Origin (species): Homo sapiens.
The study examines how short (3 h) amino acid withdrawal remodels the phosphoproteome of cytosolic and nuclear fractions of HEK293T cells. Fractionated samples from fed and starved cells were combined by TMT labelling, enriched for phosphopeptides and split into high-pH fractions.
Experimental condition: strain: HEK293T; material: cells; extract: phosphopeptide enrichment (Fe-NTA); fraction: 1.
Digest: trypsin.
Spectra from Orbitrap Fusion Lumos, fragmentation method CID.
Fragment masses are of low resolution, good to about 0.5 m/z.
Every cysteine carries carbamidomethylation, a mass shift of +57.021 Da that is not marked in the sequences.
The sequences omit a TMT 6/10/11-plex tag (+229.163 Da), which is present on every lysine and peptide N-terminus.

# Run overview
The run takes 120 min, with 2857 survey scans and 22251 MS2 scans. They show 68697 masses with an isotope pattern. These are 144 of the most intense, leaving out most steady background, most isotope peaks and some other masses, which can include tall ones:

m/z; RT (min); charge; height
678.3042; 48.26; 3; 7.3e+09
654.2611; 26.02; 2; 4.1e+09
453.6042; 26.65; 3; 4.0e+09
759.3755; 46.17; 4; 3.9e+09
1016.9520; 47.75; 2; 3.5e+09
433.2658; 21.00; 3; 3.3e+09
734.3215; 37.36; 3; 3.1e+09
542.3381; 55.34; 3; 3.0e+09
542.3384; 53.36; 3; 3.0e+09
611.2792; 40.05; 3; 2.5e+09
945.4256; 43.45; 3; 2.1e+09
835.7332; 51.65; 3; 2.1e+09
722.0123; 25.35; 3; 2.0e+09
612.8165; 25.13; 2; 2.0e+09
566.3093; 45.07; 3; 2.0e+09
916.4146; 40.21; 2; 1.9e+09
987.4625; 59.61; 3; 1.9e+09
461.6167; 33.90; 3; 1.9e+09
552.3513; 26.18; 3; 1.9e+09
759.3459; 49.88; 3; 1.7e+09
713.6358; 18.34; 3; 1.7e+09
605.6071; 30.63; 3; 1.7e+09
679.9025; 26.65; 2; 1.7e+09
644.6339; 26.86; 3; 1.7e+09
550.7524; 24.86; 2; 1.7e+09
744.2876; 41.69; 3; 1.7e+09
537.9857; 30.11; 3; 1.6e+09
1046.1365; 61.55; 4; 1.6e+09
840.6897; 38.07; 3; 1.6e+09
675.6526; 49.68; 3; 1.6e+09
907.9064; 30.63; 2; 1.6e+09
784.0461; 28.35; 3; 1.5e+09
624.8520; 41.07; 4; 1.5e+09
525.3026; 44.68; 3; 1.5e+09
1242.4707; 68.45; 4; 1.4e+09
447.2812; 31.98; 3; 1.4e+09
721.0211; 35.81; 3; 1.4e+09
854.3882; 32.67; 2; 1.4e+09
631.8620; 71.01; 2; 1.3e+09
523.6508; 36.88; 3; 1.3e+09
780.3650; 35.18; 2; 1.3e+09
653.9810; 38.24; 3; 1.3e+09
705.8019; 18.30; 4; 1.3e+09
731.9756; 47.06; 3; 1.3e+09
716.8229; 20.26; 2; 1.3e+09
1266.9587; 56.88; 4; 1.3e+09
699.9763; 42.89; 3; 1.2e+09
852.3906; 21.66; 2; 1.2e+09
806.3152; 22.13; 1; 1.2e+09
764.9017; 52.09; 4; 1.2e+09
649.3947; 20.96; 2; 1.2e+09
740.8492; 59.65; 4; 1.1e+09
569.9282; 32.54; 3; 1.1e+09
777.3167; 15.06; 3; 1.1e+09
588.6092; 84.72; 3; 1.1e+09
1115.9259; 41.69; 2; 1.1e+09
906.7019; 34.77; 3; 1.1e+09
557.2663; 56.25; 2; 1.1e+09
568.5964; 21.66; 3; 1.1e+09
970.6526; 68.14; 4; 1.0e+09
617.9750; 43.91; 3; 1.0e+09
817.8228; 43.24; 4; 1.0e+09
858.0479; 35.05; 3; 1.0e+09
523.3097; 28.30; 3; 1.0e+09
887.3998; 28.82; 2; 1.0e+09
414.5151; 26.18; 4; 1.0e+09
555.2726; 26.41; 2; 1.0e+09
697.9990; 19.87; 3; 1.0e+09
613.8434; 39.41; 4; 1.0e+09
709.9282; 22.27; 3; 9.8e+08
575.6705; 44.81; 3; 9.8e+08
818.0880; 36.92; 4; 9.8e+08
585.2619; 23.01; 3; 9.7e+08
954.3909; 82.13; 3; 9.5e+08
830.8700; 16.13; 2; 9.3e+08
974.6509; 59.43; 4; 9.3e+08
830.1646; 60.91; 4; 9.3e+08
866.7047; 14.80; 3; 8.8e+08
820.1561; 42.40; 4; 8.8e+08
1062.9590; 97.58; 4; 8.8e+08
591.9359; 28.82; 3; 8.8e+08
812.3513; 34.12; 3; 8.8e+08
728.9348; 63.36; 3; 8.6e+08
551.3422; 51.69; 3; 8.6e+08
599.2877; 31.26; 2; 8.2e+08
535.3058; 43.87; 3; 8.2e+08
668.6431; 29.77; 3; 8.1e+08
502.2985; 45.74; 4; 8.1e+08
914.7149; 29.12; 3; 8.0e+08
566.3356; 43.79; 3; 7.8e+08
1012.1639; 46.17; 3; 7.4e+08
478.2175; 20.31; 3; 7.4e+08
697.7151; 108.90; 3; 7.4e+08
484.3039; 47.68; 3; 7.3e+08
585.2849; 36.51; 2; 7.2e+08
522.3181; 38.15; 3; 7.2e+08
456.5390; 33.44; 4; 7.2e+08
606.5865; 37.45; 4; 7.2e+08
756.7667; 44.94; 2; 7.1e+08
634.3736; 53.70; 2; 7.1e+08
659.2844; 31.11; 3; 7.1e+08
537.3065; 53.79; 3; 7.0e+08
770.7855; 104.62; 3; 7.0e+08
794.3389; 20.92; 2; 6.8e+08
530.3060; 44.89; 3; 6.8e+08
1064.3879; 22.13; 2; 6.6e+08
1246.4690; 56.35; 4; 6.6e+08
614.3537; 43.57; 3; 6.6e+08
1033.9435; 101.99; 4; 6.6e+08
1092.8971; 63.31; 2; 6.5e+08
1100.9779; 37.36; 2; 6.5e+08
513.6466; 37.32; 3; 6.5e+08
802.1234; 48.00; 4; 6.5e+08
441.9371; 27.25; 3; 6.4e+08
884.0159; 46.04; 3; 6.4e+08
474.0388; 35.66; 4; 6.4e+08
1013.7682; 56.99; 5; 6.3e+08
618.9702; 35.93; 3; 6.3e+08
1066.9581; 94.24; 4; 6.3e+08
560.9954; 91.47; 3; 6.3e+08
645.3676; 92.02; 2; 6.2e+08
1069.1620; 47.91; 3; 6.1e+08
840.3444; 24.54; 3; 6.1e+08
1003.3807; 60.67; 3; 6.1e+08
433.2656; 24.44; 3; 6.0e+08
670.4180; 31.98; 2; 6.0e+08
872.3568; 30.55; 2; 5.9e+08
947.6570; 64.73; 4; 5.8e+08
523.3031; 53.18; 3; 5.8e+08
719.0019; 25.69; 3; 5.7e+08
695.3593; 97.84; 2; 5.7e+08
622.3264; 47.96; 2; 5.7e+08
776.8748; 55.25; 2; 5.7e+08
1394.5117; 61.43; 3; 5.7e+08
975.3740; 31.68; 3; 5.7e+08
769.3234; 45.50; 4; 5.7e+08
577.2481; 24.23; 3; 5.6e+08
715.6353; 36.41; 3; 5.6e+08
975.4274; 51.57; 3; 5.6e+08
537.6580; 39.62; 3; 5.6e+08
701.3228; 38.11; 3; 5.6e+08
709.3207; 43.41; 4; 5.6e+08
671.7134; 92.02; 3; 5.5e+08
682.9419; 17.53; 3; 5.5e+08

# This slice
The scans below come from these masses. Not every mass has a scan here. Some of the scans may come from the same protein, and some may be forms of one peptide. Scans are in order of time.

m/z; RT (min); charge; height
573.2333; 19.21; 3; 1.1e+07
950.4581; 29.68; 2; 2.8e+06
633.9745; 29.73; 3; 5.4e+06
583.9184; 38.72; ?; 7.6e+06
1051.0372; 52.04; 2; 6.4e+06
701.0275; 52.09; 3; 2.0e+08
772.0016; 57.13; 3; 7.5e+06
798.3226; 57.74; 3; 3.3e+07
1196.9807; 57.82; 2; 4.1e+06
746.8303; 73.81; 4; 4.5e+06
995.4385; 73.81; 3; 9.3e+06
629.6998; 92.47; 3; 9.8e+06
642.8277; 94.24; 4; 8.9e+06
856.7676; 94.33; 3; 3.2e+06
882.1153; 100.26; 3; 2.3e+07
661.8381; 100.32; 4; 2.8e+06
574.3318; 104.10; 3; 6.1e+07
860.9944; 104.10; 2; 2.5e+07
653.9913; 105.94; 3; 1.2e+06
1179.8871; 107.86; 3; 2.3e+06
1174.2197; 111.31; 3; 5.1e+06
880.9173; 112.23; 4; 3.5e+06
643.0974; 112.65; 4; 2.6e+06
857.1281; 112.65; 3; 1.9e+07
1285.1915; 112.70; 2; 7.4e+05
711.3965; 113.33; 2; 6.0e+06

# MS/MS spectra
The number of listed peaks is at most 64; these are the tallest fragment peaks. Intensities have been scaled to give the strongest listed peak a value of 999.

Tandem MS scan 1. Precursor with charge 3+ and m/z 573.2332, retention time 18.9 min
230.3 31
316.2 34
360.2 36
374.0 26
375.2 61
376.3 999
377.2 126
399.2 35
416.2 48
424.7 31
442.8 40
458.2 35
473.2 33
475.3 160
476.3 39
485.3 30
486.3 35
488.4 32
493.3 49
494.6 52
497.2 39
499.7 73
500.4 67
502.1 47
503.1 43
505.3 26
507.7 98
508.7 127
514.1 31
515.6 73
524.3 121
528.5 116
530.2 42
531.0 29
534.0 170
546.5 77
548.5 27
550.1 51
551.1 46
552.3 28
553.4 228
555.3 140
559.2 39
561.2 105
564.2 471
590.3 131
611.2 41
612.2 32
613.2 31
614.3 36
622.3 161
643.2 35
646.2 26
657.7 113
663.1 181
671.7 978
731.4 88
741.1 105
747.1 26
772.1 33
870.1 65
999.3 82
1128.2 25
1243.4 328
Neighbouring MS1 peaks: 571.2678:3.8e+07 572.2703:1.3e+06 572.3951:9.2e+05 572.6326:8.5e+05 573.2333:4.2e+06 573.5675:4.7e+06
Assignment: no reliable match

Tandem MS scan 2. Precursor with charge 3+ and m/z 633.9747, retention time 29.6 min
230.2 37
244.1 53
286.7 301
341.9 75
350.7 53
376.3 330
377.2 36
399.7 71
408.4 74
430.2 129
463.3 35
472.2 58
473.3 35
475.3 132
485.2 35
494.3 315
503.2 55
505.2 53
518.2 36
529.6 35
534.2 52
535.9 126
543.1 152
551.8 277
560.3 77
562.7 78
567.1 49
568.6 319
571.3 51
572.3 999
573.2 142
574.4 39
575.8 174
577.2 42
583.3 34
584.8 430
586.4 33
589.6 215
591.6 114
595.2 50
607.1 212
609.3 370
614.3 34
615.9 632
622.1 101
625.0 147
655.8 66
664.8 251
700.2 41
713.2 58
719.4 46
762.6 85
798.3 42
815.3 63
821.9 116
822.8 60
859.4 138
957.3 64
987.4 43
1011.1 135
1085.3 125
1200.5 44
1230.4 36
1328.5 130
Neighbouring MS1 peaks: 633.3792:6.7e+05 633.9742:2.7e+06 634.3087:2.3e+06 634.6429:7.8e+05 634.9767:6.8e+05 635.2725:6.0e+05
Assignment: GSETDS[+79.9663]AQDQPVK
Probability correct: 0.95
Could also be: none in contention
Ion assignments:
y3^2+ 286.7
y4^2+ 350.7
y1 376.3
y1 iso1 377.2
y5^2+ 408.4
b7-98^2+ 430.2
y6^2+ 472.2
y2 475.3
b3-18 485.2
b8-98^2+ 494.3
b3 503.2
b8-18^2+ 534.2
b8^2+ 543.1
b9-98^2+ 551.8
y3 572.3
y3 iso1 573.2
y8^2+ or b9-18^2+ 591.6
b10-98^2+ 615.9
b10-18^2+ 655.8
b10^2+ 664.8
y4 700.2
b5 719.4
b12^2+ 762.6
y5 815.3
b7-98 859.4
b7 957.3
b8-98 987.4
b8 1085.3
b9 1200.5
b10-98 1230.4
b10 1328.5

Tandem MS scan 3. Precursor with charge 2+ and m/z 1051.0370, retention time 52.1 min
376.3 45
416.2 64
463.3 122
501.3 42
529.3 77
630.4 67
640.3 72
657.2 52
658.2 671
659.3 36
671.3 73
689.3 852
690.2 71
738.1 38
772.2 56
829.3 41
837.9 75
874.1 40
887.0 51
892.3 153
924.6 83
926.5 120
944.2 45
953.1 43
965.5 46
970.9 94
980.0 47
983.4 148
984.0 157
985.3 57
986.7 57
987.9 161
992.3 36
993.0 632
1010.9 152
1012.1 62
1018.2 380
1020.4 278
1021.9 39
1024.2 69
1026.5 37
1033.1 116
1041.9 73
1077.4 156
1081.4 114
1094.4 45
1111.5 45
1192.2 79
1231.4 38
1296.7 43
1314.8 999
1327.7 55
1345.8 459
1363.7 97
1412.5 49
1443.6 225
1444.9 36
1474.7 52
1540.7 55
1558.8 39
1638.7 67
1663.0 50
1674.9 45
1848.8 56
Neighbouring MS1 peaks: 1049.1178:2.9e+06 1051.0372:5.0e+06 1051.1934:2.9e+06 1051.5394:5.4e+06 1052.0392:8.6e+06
Assignment: VSLEPHQGPGT[+79.9663]PESK
Probability correct: 0.99
Could also be: none in contention
Ion assignments:
y1 376.3
b2 416.2
y2 463.3
a3 501.3
b3 529.3
a4 630.4
b4-18 640.3
b4 658.2
b4 iso1 659.3
y4-18 671.3
y4 689.3
y4 iso1 690.2
y5-98 772.2
y6-98 829.3
y14-98^2+ 837.9
y14^2+ 887.0
b6 892.3
y7-98 926.5
y8-98 983.4
b7 1020.4
y7 1024.2
b8 1077.4
y8 1081.4
y9-98 1111.5
b10 1231.4
b11-98 1314.8
b11 1412.5
y11 1443.6
y12-98 1474.7
b13-98 1540.7
b13 1638.7
y14-98 1674.9

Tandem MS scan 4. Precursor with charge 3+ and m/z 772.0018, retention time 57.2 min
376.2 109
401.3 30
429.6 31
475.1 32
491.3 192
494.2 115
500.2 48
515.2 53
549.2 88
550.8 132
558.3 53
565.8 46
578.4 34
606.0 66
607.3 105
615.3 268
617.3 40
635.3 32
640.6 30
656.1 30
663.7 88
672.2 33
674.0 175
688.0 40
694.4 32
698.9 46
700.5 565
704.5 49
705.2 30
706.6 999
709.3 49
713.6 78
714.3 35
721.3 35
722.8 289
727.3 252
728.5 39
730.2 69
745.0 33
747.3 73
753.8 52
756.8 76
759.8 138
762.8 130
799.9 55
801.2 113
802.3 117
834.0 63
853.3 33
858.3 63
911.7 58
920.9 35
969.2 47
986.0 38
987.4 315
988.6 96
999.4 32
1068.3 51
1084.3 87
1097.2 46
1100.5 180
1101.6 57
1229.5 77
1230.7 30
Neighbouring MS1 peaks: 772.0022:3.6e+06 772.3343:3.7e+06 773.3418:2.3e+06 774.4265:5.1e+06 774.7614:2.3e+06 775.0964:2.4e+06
Assignment: DGLTNAGELES[+79.9663]DS[+79.9663]GSDK with an M+1 precursor
Probability correct: 0.55
Could also be: DGLTNAGELES[+79.9663]DSGS[+79.9663]DK with an M+1 precursor 0.40
Ion assignments for the first candidate:
y1 376.2
y2 491.3
b8^2+ 494.2
b3 515.2
b9^2+ 550.8
y8-98^2+ 558.3
y8^2+ 607.3
b10^2+ 615.3
y4-18 617.3
y4 635.3
y9^2+ 663.7
b11^2+ 698.9
b5 730.2
y5 802.3
b7 858.3
b15^2+ 911.7
b8 987.4
b8 iso1 988.6
y7 1084.3
b9 1100.5
b9 iso1 1101.6
b10 1229.5

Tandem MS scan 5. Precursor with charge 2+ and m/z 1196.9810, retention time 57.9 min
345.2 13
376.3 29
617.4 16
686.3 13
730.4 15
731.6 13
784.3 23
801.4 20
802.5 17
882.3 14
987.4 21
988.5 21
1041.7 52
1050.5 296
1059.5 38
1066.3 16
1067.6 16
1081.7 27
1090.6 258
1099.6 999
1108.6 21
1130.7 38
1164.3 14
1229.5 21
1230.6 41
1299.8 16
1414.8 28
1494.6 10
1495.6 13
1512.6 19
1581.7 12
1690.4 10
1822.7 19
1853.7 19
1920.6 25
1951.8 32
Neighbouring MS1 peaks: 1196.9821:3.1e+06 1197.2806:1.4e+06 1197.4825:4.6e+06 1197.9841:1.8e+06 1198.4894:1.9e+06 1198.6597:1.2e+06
Assignment: DGLTNAGELES[+79.9663]DS[+79.9663]GS[+79.9663]DK
Probability correct: 0.90
Could also be: none in contention
Ion assignments:
y1 376.3
y4-98 617.4
b5 730.4
b6 801.4
y5 882.3
b8 987.4
y7-98 1066.3
y7 1164.3
b10 1229.5

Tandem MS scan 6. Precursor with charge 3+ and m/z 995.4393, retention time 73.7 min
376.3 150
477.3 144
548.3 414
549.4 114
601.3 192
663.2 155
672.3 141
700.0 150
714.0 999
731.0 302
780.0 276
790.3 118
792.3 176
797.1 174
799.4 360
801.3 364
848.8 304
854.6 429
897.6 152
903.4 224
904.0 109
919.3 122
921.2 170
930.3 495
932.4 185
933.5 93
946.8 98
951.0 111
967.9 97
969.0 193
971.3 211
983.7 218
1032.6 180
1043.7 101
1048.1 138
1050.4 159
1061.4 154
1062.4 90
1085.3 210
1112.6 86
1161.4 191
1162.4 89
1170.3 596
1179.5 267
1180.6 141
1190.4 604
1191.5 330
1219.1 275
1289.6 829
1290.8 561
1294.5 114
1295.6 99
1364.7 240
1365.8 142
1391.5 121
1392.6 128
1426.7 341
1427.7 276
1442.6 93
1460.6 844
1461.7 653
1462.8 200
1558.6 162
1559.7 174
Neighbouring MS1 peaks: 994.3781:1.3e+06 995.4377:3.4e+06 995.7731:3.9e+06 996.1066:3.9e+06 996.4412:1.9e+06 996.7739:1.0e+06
Assignment: AELEEMEEVHPS[+79.9663]DEEEEDATK
Probability correct: 0.99
Could also be: none in contention
Ion assignments:
y1 376.3
y2 477.3
y3 548.3
y3 iso1 549.4
y4 663.2
b4 672.3
b10^2+ 714.0
y10^2+ or y11-98^2+ 731.0
y11^2+ 780.0
y5 792.3
b12-98^2+ 797.1
y12-98^2+ 799.4
b5 801.3
y12^2+ 848.8
b13-98^2+ 854.6
b13^2+ or y6-18 903.4
b14-98^2+ 919.3
b6 932.4
b6 iso1 933.5
b14^2+ 967.9
b15-98^2+ 983.7
b15^2+ 1032.6
b16-98^2+ 1048.1
y7 1050.4
b7 1061.4
b7 iso1 1062.4
b17-98^2+ 1112.6
b17^2+ 1161.4
b18-98^2+ 1170.3
y8 1179.5
y8 iso1 1180.6
b8 1190.4
b8 iso1 1191.5
b18^2+ 1219.1
b9 1289.6
b9 iso1 1290.8
y9 1294.5
y9 iso1 1295.6
b10 1426.7
b10 iso1 1427.7
y11-98 1460.6
y11-98 iso1 1461.7
y11 1558.6
y11 iso1 1559.7

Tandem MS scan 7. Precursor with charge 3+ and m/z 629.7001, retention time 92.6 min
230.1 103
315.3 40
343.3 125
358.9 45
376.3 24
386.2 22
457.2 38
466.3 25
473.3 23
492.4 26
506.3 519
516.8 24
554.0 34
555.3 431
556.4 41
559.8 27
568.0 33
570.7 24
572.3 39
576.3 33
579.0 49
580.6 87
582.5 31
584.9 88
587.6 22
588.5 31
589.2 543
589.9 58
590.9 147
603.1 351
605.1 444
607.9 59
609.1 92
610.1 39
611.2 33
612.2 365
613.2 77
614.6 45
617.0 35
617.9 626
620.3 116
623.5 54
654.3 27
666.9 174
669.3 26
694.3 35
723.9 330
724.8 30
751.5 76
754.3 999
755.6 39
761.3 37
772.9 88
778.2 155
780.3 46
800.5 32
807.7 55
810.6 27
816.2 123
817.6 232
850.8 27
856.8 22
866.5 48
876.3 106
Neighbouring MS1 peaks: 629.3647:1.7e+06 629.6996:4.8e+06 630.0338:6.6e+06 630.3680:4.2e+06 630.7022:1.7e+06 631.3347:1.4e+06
Assignment: LPDVKPS[+79.9663]PINLR
Probability correct: 0.99
Could also be: none in contention
Ion assignments:
a1 315.3
b1 343.3
b5^2+ 506.3
b3 555.3
b3 iso1 556.4
b7-98^2+ 589.2
y5 612.2
y5 iso1 613.2
b4 654.3
y9^2+ 666.9
b10-98^2+ 751.5
y11^2+ 772.9
y7-98 778.2
y7 876.3

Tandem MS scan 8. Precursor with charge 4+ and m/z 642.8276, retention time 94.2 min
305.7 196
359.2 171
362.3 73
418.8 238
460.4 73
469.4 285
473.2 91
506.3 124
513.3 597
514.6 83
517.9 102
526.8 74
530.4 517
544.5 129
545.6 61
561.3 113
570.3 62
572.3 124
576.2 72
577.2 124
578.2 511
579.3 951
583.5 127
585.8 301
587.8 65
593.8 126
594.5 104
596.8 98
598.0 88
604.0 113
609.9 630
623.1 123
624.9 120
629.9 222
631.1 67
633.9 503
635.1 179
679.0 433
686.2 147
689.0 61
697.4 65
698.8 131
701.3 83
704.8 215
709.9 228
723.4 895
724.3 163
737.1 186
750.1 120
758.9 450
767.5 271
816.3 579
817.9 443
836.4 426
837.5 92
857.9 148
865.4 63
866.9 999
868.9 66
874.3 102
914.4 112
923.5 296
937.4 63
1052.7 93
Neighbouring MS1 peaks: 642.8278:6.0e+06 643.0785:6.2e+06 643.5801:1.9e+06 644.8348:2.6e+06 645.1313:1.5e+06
Assignment: LGLPLLTDCAQPSRPHGS[+79.9663]PSR
Probability correct: 0.90
Could also be: LGLPLLTDCAQPS[+79.9663]RPHGSPSR 0.05
Ion assignments for the first candidate:
y3 359.2
b5^2+ 362.3
y13^3+ 506.3
b3 513.3
y10-18^2+ 570.3
y15^3+ 578.2
y10^2+ 579.3
y12-98^2+ 629.9
y12^2+ 679.0
y18^3+ 686.2
b11-18^2+ 697.4
b5 723.4
b5 iso1 724.3
y13^2+ 758.9
y14-98^2+ 767.5
y14^2+ 816.3
y15-98^2+ 817.9
b6 836.4
b6 iso1 837.5
y15^2+ 866.9
y16-98^2+ 874.3
y16^2+ 923.5
b7 937.4
b8 1052.7

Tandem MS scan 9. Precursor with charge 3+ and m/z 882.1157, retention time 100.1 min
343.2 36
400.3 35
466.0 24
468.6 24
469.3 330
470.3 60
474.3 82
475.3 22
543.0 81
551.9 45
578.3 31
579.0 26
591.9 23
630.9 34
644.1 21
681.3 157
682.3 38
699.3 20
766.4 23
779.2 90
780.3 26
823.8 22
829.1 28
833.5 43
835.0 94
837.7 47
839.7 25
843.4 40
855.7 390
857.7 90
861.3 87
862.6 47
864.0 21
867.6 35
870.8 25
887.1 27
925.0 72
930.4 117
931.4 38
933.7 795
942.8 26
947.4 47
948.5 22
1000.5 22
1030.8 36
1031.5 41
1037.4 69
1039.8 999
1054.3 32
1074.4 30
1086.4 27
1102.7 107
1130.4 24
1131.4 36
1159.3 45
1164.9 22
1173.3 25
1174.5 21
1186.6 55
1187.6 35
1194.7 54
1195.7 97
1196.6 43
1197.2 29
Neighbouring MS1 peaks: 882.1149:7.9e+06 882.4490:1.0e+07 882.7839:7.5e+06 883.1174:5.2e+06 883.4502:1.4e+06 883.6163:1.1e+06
Assignment: LGS[+79.9663]PDYGNSALLSLPGYRPTTR
Probability correct: 0.99
Could also be: none in contention
Ion assignments:
b1 343.2
b2 400.3
b3-98 469.3
b3-98 iso1 470.3
y4 474.3
y4 iso1 475.3
y11^2+ 630.9
b5-98 681.3
b5-98 iso1 682.3
y14^2+ 766.4
b5 779.2
b5 iso1 780.3
y8-17 930.4
y8-17 iso1 931.4
y17^2+ 933.7
y8 947.4
y8 iso1 948.5
y19^2+ 1039.8
y21-98^2+ 1102.7
b21-98^2+ 1186.6

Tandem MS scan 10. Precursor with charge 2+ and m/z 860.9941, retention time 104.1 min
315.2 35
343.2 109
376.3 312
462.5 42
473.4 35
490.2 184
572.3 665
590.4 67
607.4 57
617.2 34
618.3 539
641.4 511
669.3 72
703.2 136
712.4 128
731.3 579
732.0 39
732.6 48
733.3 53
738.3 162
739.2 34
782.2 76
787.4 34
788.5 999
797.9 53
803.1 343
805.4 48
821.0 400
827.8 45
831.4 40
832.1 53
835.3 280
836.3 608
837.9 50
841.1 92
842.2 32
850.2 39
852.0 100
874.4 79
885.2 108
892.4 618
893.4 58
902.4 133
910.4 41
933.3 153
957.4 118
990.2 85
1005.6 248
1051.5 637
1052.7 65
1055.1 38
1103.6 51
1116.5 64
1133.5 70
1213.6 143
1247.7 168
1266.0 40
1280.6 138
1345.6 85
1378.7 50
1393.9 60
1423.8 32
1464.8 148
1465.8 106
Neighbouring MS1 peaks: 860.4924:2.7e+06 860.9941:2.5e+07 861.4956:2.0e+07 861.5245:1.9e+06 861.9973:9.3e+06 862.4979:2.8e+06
Assignment: LFQLGPPS[+79.9663]PVK
Probability correct: 0.99
Could also be: none in contention
Ion assignments:
a1 315.2
b1 343.2
y1 376.3
b2 490.2
y3 572.3
a3 590.4
b3 618.3
y4-98 641.4
b4 731.3
y5-98 738.3
b5 788.5
y5 836.3
prec-18^2+ 852.0
y7-98 892.4
y7-98 iso1 893.4
y6 933.3
y8-98 1005.6
b8-98 1051.5
y8 1103.6
y9-98 1133.5
y9-18 1213.6
b10-98 1247.7
y10-98 1280.6
b10 1345.6
y10 1378.7

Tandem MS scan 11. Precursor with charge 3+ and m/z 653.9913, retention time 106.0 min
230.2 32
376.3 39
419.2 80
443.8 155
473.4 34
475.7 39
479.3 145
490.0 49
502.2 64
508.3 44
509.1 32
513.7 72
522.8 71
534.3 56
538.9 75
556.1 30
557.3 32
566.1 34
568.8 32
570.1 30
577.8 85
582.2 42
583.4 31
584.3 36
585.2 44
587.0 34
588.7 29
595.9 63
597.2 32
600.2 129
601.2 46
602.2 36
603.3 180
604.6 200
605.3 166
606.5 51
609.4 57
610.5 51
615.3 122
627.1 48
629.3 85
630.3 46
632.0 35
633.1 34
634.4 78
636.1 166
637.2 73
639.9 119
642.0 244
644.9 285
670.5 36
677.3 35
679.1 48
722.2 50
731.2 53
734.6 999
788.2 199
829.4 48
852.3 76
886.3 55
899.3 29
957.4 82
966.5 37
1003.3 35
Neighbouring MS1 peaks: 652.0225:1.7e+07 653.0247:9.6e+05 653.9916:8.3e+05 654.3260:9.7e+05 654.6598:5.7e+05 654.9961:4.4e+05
Assignment: FILPEGASQGMT[+79.9663]PFR
Probability correct: 0.98
Could also be: none in contention
Ion assignments:
y3 419.2
b6^2+ 443.8
b7^2+ 479.3
y10^2+ 566.1
b9-18^2+ 577.8
y4 600.2
y4 iso1 601.2
b3 603.3
b10^2+ 615.3
y5 731.2
y6 788.2
b5 829.4
b6 886.3
b7 957.4
y8 1003.3

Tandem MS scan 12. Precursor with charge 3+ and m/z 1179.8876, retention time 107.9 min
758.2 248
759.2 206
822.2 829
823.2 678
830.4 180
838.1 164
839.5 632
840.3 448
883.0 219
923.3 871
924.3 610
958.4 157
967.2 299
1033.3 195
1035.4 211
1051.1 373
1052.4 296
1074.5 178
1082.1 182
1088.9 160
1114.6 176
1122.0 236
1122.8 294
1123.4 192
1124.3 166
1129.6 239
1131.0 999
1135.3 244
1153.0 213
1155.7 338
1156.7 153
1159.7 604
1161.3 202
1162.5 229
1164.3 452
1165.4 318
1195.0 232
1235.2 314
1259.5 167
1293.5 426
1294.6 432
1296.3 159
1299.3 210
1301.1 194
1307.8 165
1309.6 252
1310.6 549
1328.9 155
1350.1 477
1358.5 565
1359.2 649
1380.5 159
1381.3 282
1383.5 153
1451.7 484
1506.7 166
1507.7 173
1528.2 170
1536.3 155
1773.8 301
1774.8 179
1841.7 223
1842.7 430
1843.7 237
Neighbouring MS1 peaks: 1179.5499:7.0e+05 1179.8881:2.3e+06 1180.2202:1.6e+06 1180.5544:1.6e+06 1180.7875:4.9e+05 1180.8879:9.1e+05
Assignment: VASSSSGNNFLSGS[+79.9663]PASPMGDILQTPQFQM[+15.9949]R with an M+1 precursor
Probability correct: 0.40
Could also be: VASSSSGNNFLSGSPAS[+79.9663]PMGDILQTPQFQM[+15.9949]R with an M+1 precursor 0.10; VASSSSGNNFLS[+79.9663]GSPASPMGDILQTPQFQM[+15.9949]R with an M+1 precursor 0.05; other 0.45
Ion assignments for the first candidate:
y6 822.2
b16-98^2+ 838.1
y14^2+ 839.5
y15^2+ 883.0
y7 923.3
y7 iso1 924.3
y17^2+ 967.2
b9 or y8-18 1033.3
b19-18^2+ 1035.4
y20^2+ 1122.8
b21^2+ 1131.0
b10-18 1162.5
y9 1164.3
y9 iso1 1165.4
y10-18 1259.5
b11 1293.5
b11 iso1 1294.6
b24^2+ 1307.8
y23^2+ 1309.6
b25^2+ 1358.5
b12 1380.5

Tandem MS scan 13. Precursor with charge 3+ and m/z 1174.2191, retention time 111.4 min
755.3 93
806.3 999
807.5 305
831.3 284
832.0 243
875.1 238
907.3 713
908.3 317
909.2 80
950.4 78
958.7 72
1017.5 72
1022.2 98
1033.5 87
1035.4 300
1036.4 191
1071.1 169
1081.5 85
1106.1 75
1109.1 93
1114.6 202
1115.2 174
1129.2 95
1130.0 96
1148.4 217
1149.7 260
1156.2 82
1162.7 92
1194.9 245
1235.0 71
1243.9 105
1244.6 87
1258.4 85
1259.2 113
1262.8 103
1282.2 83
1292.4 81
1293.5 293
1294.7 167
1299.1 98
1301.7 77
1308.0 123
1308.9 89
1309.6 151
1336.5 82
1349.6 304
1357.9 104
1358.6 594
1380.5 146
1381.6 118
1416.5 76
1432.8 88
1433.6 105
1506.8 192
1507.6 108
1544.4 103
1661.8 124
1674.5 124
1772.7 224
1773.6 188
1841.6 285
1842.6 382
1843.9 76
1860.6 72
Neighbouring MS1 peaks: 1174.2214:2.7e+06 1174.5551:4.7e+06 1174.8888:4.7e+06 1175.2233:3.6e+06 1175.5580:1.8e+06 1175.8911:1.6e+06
Assignment: VASSSSGNNFLSGS[+79.9663]PASPMGDILQTPQFQMR
Probability correct: 0.55
Could also be: VASSSSGNNFLSGSPAS[+79.9663]PMGDILQTPQFQMR 0.30; other 0.15
Ion assignments for the first candidate:
y6 806.3
y6 iso1 807.5
y14^2+ 831.3
y15^2+ 875.1
y7 907.3
y7 iso1 908.3
y17^2+ 958.7
y8-18 1017.5
b9 or y18-18^2+ 1033.5
y8 1035.4
y8 iso1 1036.4
y19^2+ 1071.1
b21-98^2+ 1081.5
y20^2+ 1114.6
y9 1148.4
y22^2+ or y10-17 1244.6
b24-98^2+ 1258.4
y23-18^2+ 1292.4
b11 1293.5
b11 iso1 1294.7
y23^2+ 1301.7
b24^2+ 1308.0
y24-98^2+ or b25-98^2+ 1309.6
b25^2+ or b26-98^2+ 1357.9
y24^2+ 1358.6
b12 1380.5
b12 iso1 1381.6
y12-17 1416.5
y12 1433.6
b28^2+ 1544.4
y14 1661.8
b16 1772.7
b16 iso1 1773.6

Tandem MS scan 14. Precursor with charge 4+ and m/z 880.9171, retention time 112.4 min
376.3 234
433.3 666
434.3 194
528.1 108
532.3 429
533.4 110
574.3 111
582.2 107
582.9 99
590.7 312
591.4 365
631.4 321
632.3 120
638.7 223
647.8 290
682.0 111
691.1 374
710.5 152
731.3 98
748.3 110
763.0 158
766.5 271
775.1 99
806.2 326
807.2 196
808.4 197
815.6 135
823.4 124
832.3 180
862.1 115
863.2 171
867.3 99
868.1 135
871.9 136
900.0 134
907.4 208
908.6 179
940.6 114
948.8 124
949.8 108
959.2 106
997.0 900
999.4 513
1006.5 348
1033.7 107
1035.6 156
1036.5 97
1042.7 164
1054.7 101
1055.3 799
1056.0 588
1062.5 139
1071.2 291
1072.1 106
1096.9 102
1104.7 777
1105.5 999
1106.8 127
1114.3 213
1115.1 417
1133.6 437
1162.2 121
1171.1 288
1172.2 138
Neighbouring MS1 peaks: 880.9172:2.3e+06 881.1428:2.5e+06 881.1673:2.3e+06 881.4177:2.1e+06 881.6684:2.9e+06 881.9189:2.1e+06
Assignment: VASSSSGNNFLSGSPAS[+79.9663]PMGDILQTPQFQMR
Probability correct: 0.65
Could also be: VASSSSGNNFLSGS[+79.9663]PASPMGDILQTPQFQMR 0.15; other 0.20
Ion assignments for the first candidate:
b4 574.3
y10^2+ 631.4
b6 748.3
y6 806.2
y6 iso1 807.2
y7 907.4
y17^2+ 999.4
b9 or y18-18^2+ 1033.7
y8 1035.6
y8 iso1 1036.5
y18^2+ 1042.7
y19^2+ 1071.2
y21^2+ 1171.1

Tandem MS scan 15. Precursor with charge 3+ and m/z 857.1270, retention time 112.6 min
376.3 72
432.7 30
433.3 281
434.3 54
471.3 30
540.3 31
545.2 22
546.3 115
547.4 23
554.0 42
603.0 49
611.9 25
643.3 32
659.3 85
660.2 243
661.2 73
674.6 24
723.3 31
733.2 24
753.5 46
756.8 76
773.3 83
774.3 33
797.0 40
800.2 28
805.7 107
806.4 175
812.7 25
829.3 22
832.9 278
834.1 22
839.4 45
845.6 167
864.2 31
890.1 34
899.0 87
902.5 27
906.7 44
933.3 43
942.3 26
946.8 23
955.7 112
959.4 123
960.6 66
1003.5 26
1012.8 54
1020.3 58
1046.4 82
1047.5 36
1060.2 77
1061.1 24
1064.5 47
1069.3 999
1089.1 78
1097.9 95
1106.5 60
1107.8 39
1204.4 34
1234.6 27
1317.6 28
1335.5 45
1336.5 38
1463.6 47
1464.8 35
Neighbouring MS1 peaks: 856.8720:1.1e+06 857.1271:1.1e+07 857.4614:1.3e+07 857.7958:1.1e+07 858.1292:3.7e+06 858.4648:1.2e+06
Assignment: QLS[+79.9663]PESLGTLQFGELNLGK
Probability correct: 0.98
Could also be: none in contention
Ion assignments:
y1 376.3
y2 433.3
y2 iso1 434.3
y3 546.3
y3 iso1 547.4
y4-17 643.3
b10-18^2+ 659.3
y4 660.2
y4 iso1 661.2
y12^2+ 753.5
b12-98^2+ 756.8
y5 773.3
y5 iso1 774.3
b12^2+ 805.7
b5 864.2
b14^2+ 899.0
y6 902.5
b6-18 933.3
b15^2+ 955.7
y7 959.4
b7-18 1046.4
b7-18 iso1 1047.5
b7 1064.5
b17^2+ 1069.3
b9-18 1204.4
y9 1234.6
b10 1335.5
b10 iso1 1336.5
b11 1463.6
b11 iso1 1464.8

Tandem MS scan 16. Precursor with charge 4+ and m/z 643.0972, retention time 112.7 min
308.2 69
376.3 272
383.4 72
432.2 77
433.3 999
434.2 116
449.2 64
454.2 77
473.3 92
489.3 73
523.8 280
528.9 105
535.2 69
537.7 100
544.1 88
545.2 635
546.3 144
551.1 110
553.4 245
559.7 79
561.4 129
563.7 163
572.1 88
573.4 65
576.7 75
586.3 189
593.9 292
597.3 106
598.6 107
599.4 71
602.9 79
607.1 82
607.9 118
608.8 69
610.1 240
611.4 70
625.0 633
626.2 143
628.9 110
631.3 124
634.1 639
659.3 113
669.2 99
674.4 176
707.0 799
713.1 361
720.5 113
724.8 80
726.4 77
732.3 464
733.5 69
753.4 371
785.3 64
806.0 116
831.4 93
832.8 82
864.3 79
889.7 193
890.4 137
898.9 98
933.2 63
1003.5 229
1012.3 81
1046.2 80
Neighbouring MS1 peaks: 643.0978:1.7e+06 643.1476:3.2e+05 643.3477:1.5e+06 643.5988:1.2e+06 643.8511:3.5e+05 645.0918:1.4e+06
The same neutral mass as scan 15, in a different charge state and at about the same time. Recurring here: that scan's b5, b12^2+, b14^2+, y1, y2 and y12^2+.
Assignment: QLS[+79.9663]PESLGTLQFGELNLGK
Probability correct: 0.85
Could also be: other 0.15
Ion assignments:
y1 376.3
y2 433.3
y2 iso1 434.2
b9-18^2+ 602.9
b10-18^2+ 659.3
y10^2+ 674.4
y11^2+ 724.8
b11^2+ 732.3
y12^2+ 753.4
b12^2+ 806.0
b5 864.3
b14^2+ 898.9
b16-18^2+ 1003.5
b16^2+ 1012.3

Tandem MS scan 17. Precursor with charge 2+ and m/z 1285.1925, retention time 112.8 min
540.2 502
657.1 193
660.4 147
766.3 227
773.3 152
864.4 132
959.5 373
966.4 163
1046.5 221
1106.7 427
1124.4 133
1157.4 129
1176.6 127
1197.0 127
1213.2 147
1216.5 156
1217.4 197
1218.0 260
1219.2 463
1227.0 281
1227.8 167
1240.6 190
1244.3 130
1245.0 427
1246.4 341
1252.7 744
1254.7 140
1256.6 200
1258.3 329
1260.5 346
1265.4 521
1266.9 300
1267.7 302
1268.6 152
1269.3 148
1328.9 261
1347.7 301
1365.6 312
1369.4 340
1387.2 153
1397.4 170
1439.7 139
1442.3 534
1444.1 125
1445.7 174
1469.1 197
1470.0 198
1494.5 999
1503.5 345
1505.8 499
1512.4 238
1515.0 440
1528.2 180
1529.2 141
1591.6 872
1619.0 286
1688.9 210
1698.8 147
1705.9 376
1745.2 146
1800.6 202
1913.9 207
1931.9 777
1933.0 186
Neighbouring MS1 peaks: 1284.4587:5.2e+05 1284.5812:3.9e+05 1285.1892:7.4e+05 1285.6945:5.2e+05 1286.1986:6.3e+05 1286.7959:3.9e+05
The same neutral mass as scan 15, in a different charge state and at about the same time. Recurring here: scan 15's b5, y4 and y7.
Assignment: QLS[+79.9663]PESLGTLQFGELNLGK
Probability correct: 0.99
Could also be: none in contention
Ion assignments:
b3-98 540.2
y4 660.4
b5-98 766.3
b5 864.4
y7 959.5
y16^2+ or b7-98 966.4
b7-18 1046.5
y8 or y18^2+ 1106.7
b9-98 1124.4
y10 1347.7
b11-98 1365.6
b11-18 1445.7
y12 1505.8
y13 1619.0
y14-17 1688.9
b14-98 1698.8
y14 1705.9
y16 1931.9
y16 iso1 1933.0

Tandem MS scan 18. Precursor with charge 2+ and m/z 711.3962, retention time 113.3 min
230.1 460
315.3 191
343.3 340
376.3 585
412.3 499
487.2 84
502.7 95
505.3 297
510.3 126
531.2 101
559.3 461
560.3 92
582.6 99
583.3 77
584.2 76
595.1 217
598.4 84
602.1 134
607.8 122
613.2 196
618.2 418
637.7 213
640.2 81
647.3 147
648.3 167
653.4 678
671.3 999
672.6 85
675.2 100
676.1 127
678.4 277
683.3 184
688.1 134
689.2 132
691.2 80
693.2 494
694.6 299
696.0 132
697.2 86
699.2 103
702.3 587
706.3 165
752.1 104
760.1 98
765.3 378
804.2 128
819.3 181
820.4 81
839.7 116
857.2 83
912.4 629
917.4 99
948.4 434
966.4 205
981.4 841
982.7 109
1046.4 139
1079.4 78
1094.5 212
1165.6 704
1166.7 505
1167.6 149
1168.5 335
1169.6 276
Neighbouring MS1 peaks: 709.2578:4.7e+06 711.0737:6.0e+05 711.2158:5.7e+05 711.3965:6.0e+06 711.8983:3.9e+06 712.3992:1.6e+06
Assignment: IS[+79.9663]FFLEK
Probability correct: 0.99
Could also be: none in contention
Ion assignments:
a1 315.3
b1 343.3
y1 376.3
b2-98 412.3
y2-18 487.2
y2 505.3
b2 510.3
b3-98 559.3
b3-98 iso1 560.3
y3 618.2
prec-18^2+ 702.3
b4-98 706.3
y4 765.3
b4 804.2
b5-98 819.3
b5-98 iso1 820.4
y5 912.4
b5 917.4
b6-98 948.4
y6-98 981.4
b6 1046.4
y6 1079.4

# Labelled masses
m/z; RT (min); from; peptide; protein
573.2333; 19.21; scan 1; not assigned; -
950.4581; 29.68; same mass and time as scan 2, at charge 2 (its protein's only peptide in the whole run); GSETDS[+79.9663]AQDQPVK; NMT1 (rests on one peptide)
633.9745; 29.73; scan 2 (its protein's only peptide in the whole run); GSETDS[+79.9663]AQDQPVK; NMT1 (rests on one peptide)
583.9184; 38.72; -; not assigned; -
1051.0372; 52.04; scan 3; VSLEPHQGPGT[+79.9663]PESK; NUMA1
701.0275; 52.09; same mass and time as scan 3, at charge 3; VSLEPHQGPGT[+79.9663]PESK; NUMA1
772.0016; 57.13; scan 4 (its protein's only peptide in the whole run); DGLTNAGELES[+79.9663]DS[+79.9663]GSDK with an M+1 precursor (site uncertain); BMI1 (rests on one peptide)
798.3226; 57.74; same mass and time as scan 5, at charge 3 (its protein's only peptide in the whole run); DGLTNAGELES[+79.9663]DS[+79.9663]GS[+79.9663]DK; BMI1 (rests on one peptide)
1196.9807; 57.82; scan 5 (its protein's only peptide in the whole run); DGLTNAGELES[+79.9663]DS[+79.9663]GS[+79.9663]DK; BMI1 (rests on one peptide)
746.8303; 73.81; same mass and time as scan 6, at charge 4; AELEEMEEVHPS[+79.9663]DEEEEDATK; MAP1A
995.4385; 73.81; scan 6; AELEEMEEVHPS[+79.9663]DEEEEDATK; MAP1A
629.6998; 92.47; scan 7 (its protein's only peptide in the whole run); LPDVKPS[+79.9663]PINLR; BCLAF3 (rests on one peptide)
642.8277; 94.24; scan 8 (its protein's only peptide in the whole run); LGLPLLTDCAQPSRPHGS[+79.9663]PSR (site uncertain); ELL (rests on one peptide)
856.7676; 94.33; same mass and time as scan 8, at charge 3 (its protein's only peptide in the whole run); LGLPLLTDCAQPSRPHGS[+79.9663]PSR (site uncertain); ELL (rests on one peptide)
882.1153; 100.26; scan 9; LGS[+79.9663]PDYGNSALLSLPGYRPTTR; NUMA1
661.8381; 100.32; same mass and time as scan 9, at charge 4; LGS[+79.9663]PDYGNSALLSLPGYRPTTR; NUMA1
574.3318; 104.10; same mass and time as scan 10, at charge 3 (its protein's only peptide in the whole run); LFQLGPPS[+79.9663]PVK; PTTG1 (or a close relative) (rests on one peptide)
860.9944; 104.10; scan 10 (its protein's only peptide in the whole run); LFQLGPPS[+79.9663]PVK; PTTG1 (or a close relative) (rests on one peptide)
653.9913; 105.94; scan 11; FILPEGASQGMT[+79.9663]PFR; MACF1
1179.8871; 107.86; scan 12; VASSSSGNNFLSGS[+79.9663]PASPMGDILQTPQFQM[+15.9949]R with an M+1 precursor (only a guess); NUMA1, if the peptide is right
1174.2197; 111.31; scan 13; VASSSSGNNFLSGS[+79.9663]PASPMGDILQTPQFQMR (site uncertain); NUMA1
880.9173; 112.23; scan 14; VASSSSGNNFLSGSPAS[+79.9663]PMGDILQTPQFQMR (uncertain); NUMA1, if the peptide is right
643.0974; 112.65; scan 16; QLS[+79.9663]PESLGTLQFGELNLGK; MAP1A
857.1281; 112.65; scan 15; QLS[+79.9663]PESLGTLQFGELNLGK; MAP1A
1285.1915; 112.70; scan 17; QLS[+79.9663]PESLGTLQFGELNLGK; MAP1A
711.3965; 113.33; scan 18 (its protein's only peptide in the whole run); IS[+79.9663]FFLEK; CDCA5 (rests on one peptide)

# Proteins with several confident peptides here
- Scans 3, 9 and 13: 3 peptides of Nuclear mitotic apparatus protein 1 (NUMA1, Q14980). These scans cover residues 187-217, 1860-1881 and 1990-2004 of its 2115 residues. Scans 12 and 14 may belong here too.
- Scans 6, 15, 16 and 17: 2 peptides of Microtubule-associated protein 1A (MAP1A, P78559). These scans cover residues 656-676 and 1216-1234 of its 2803 residues.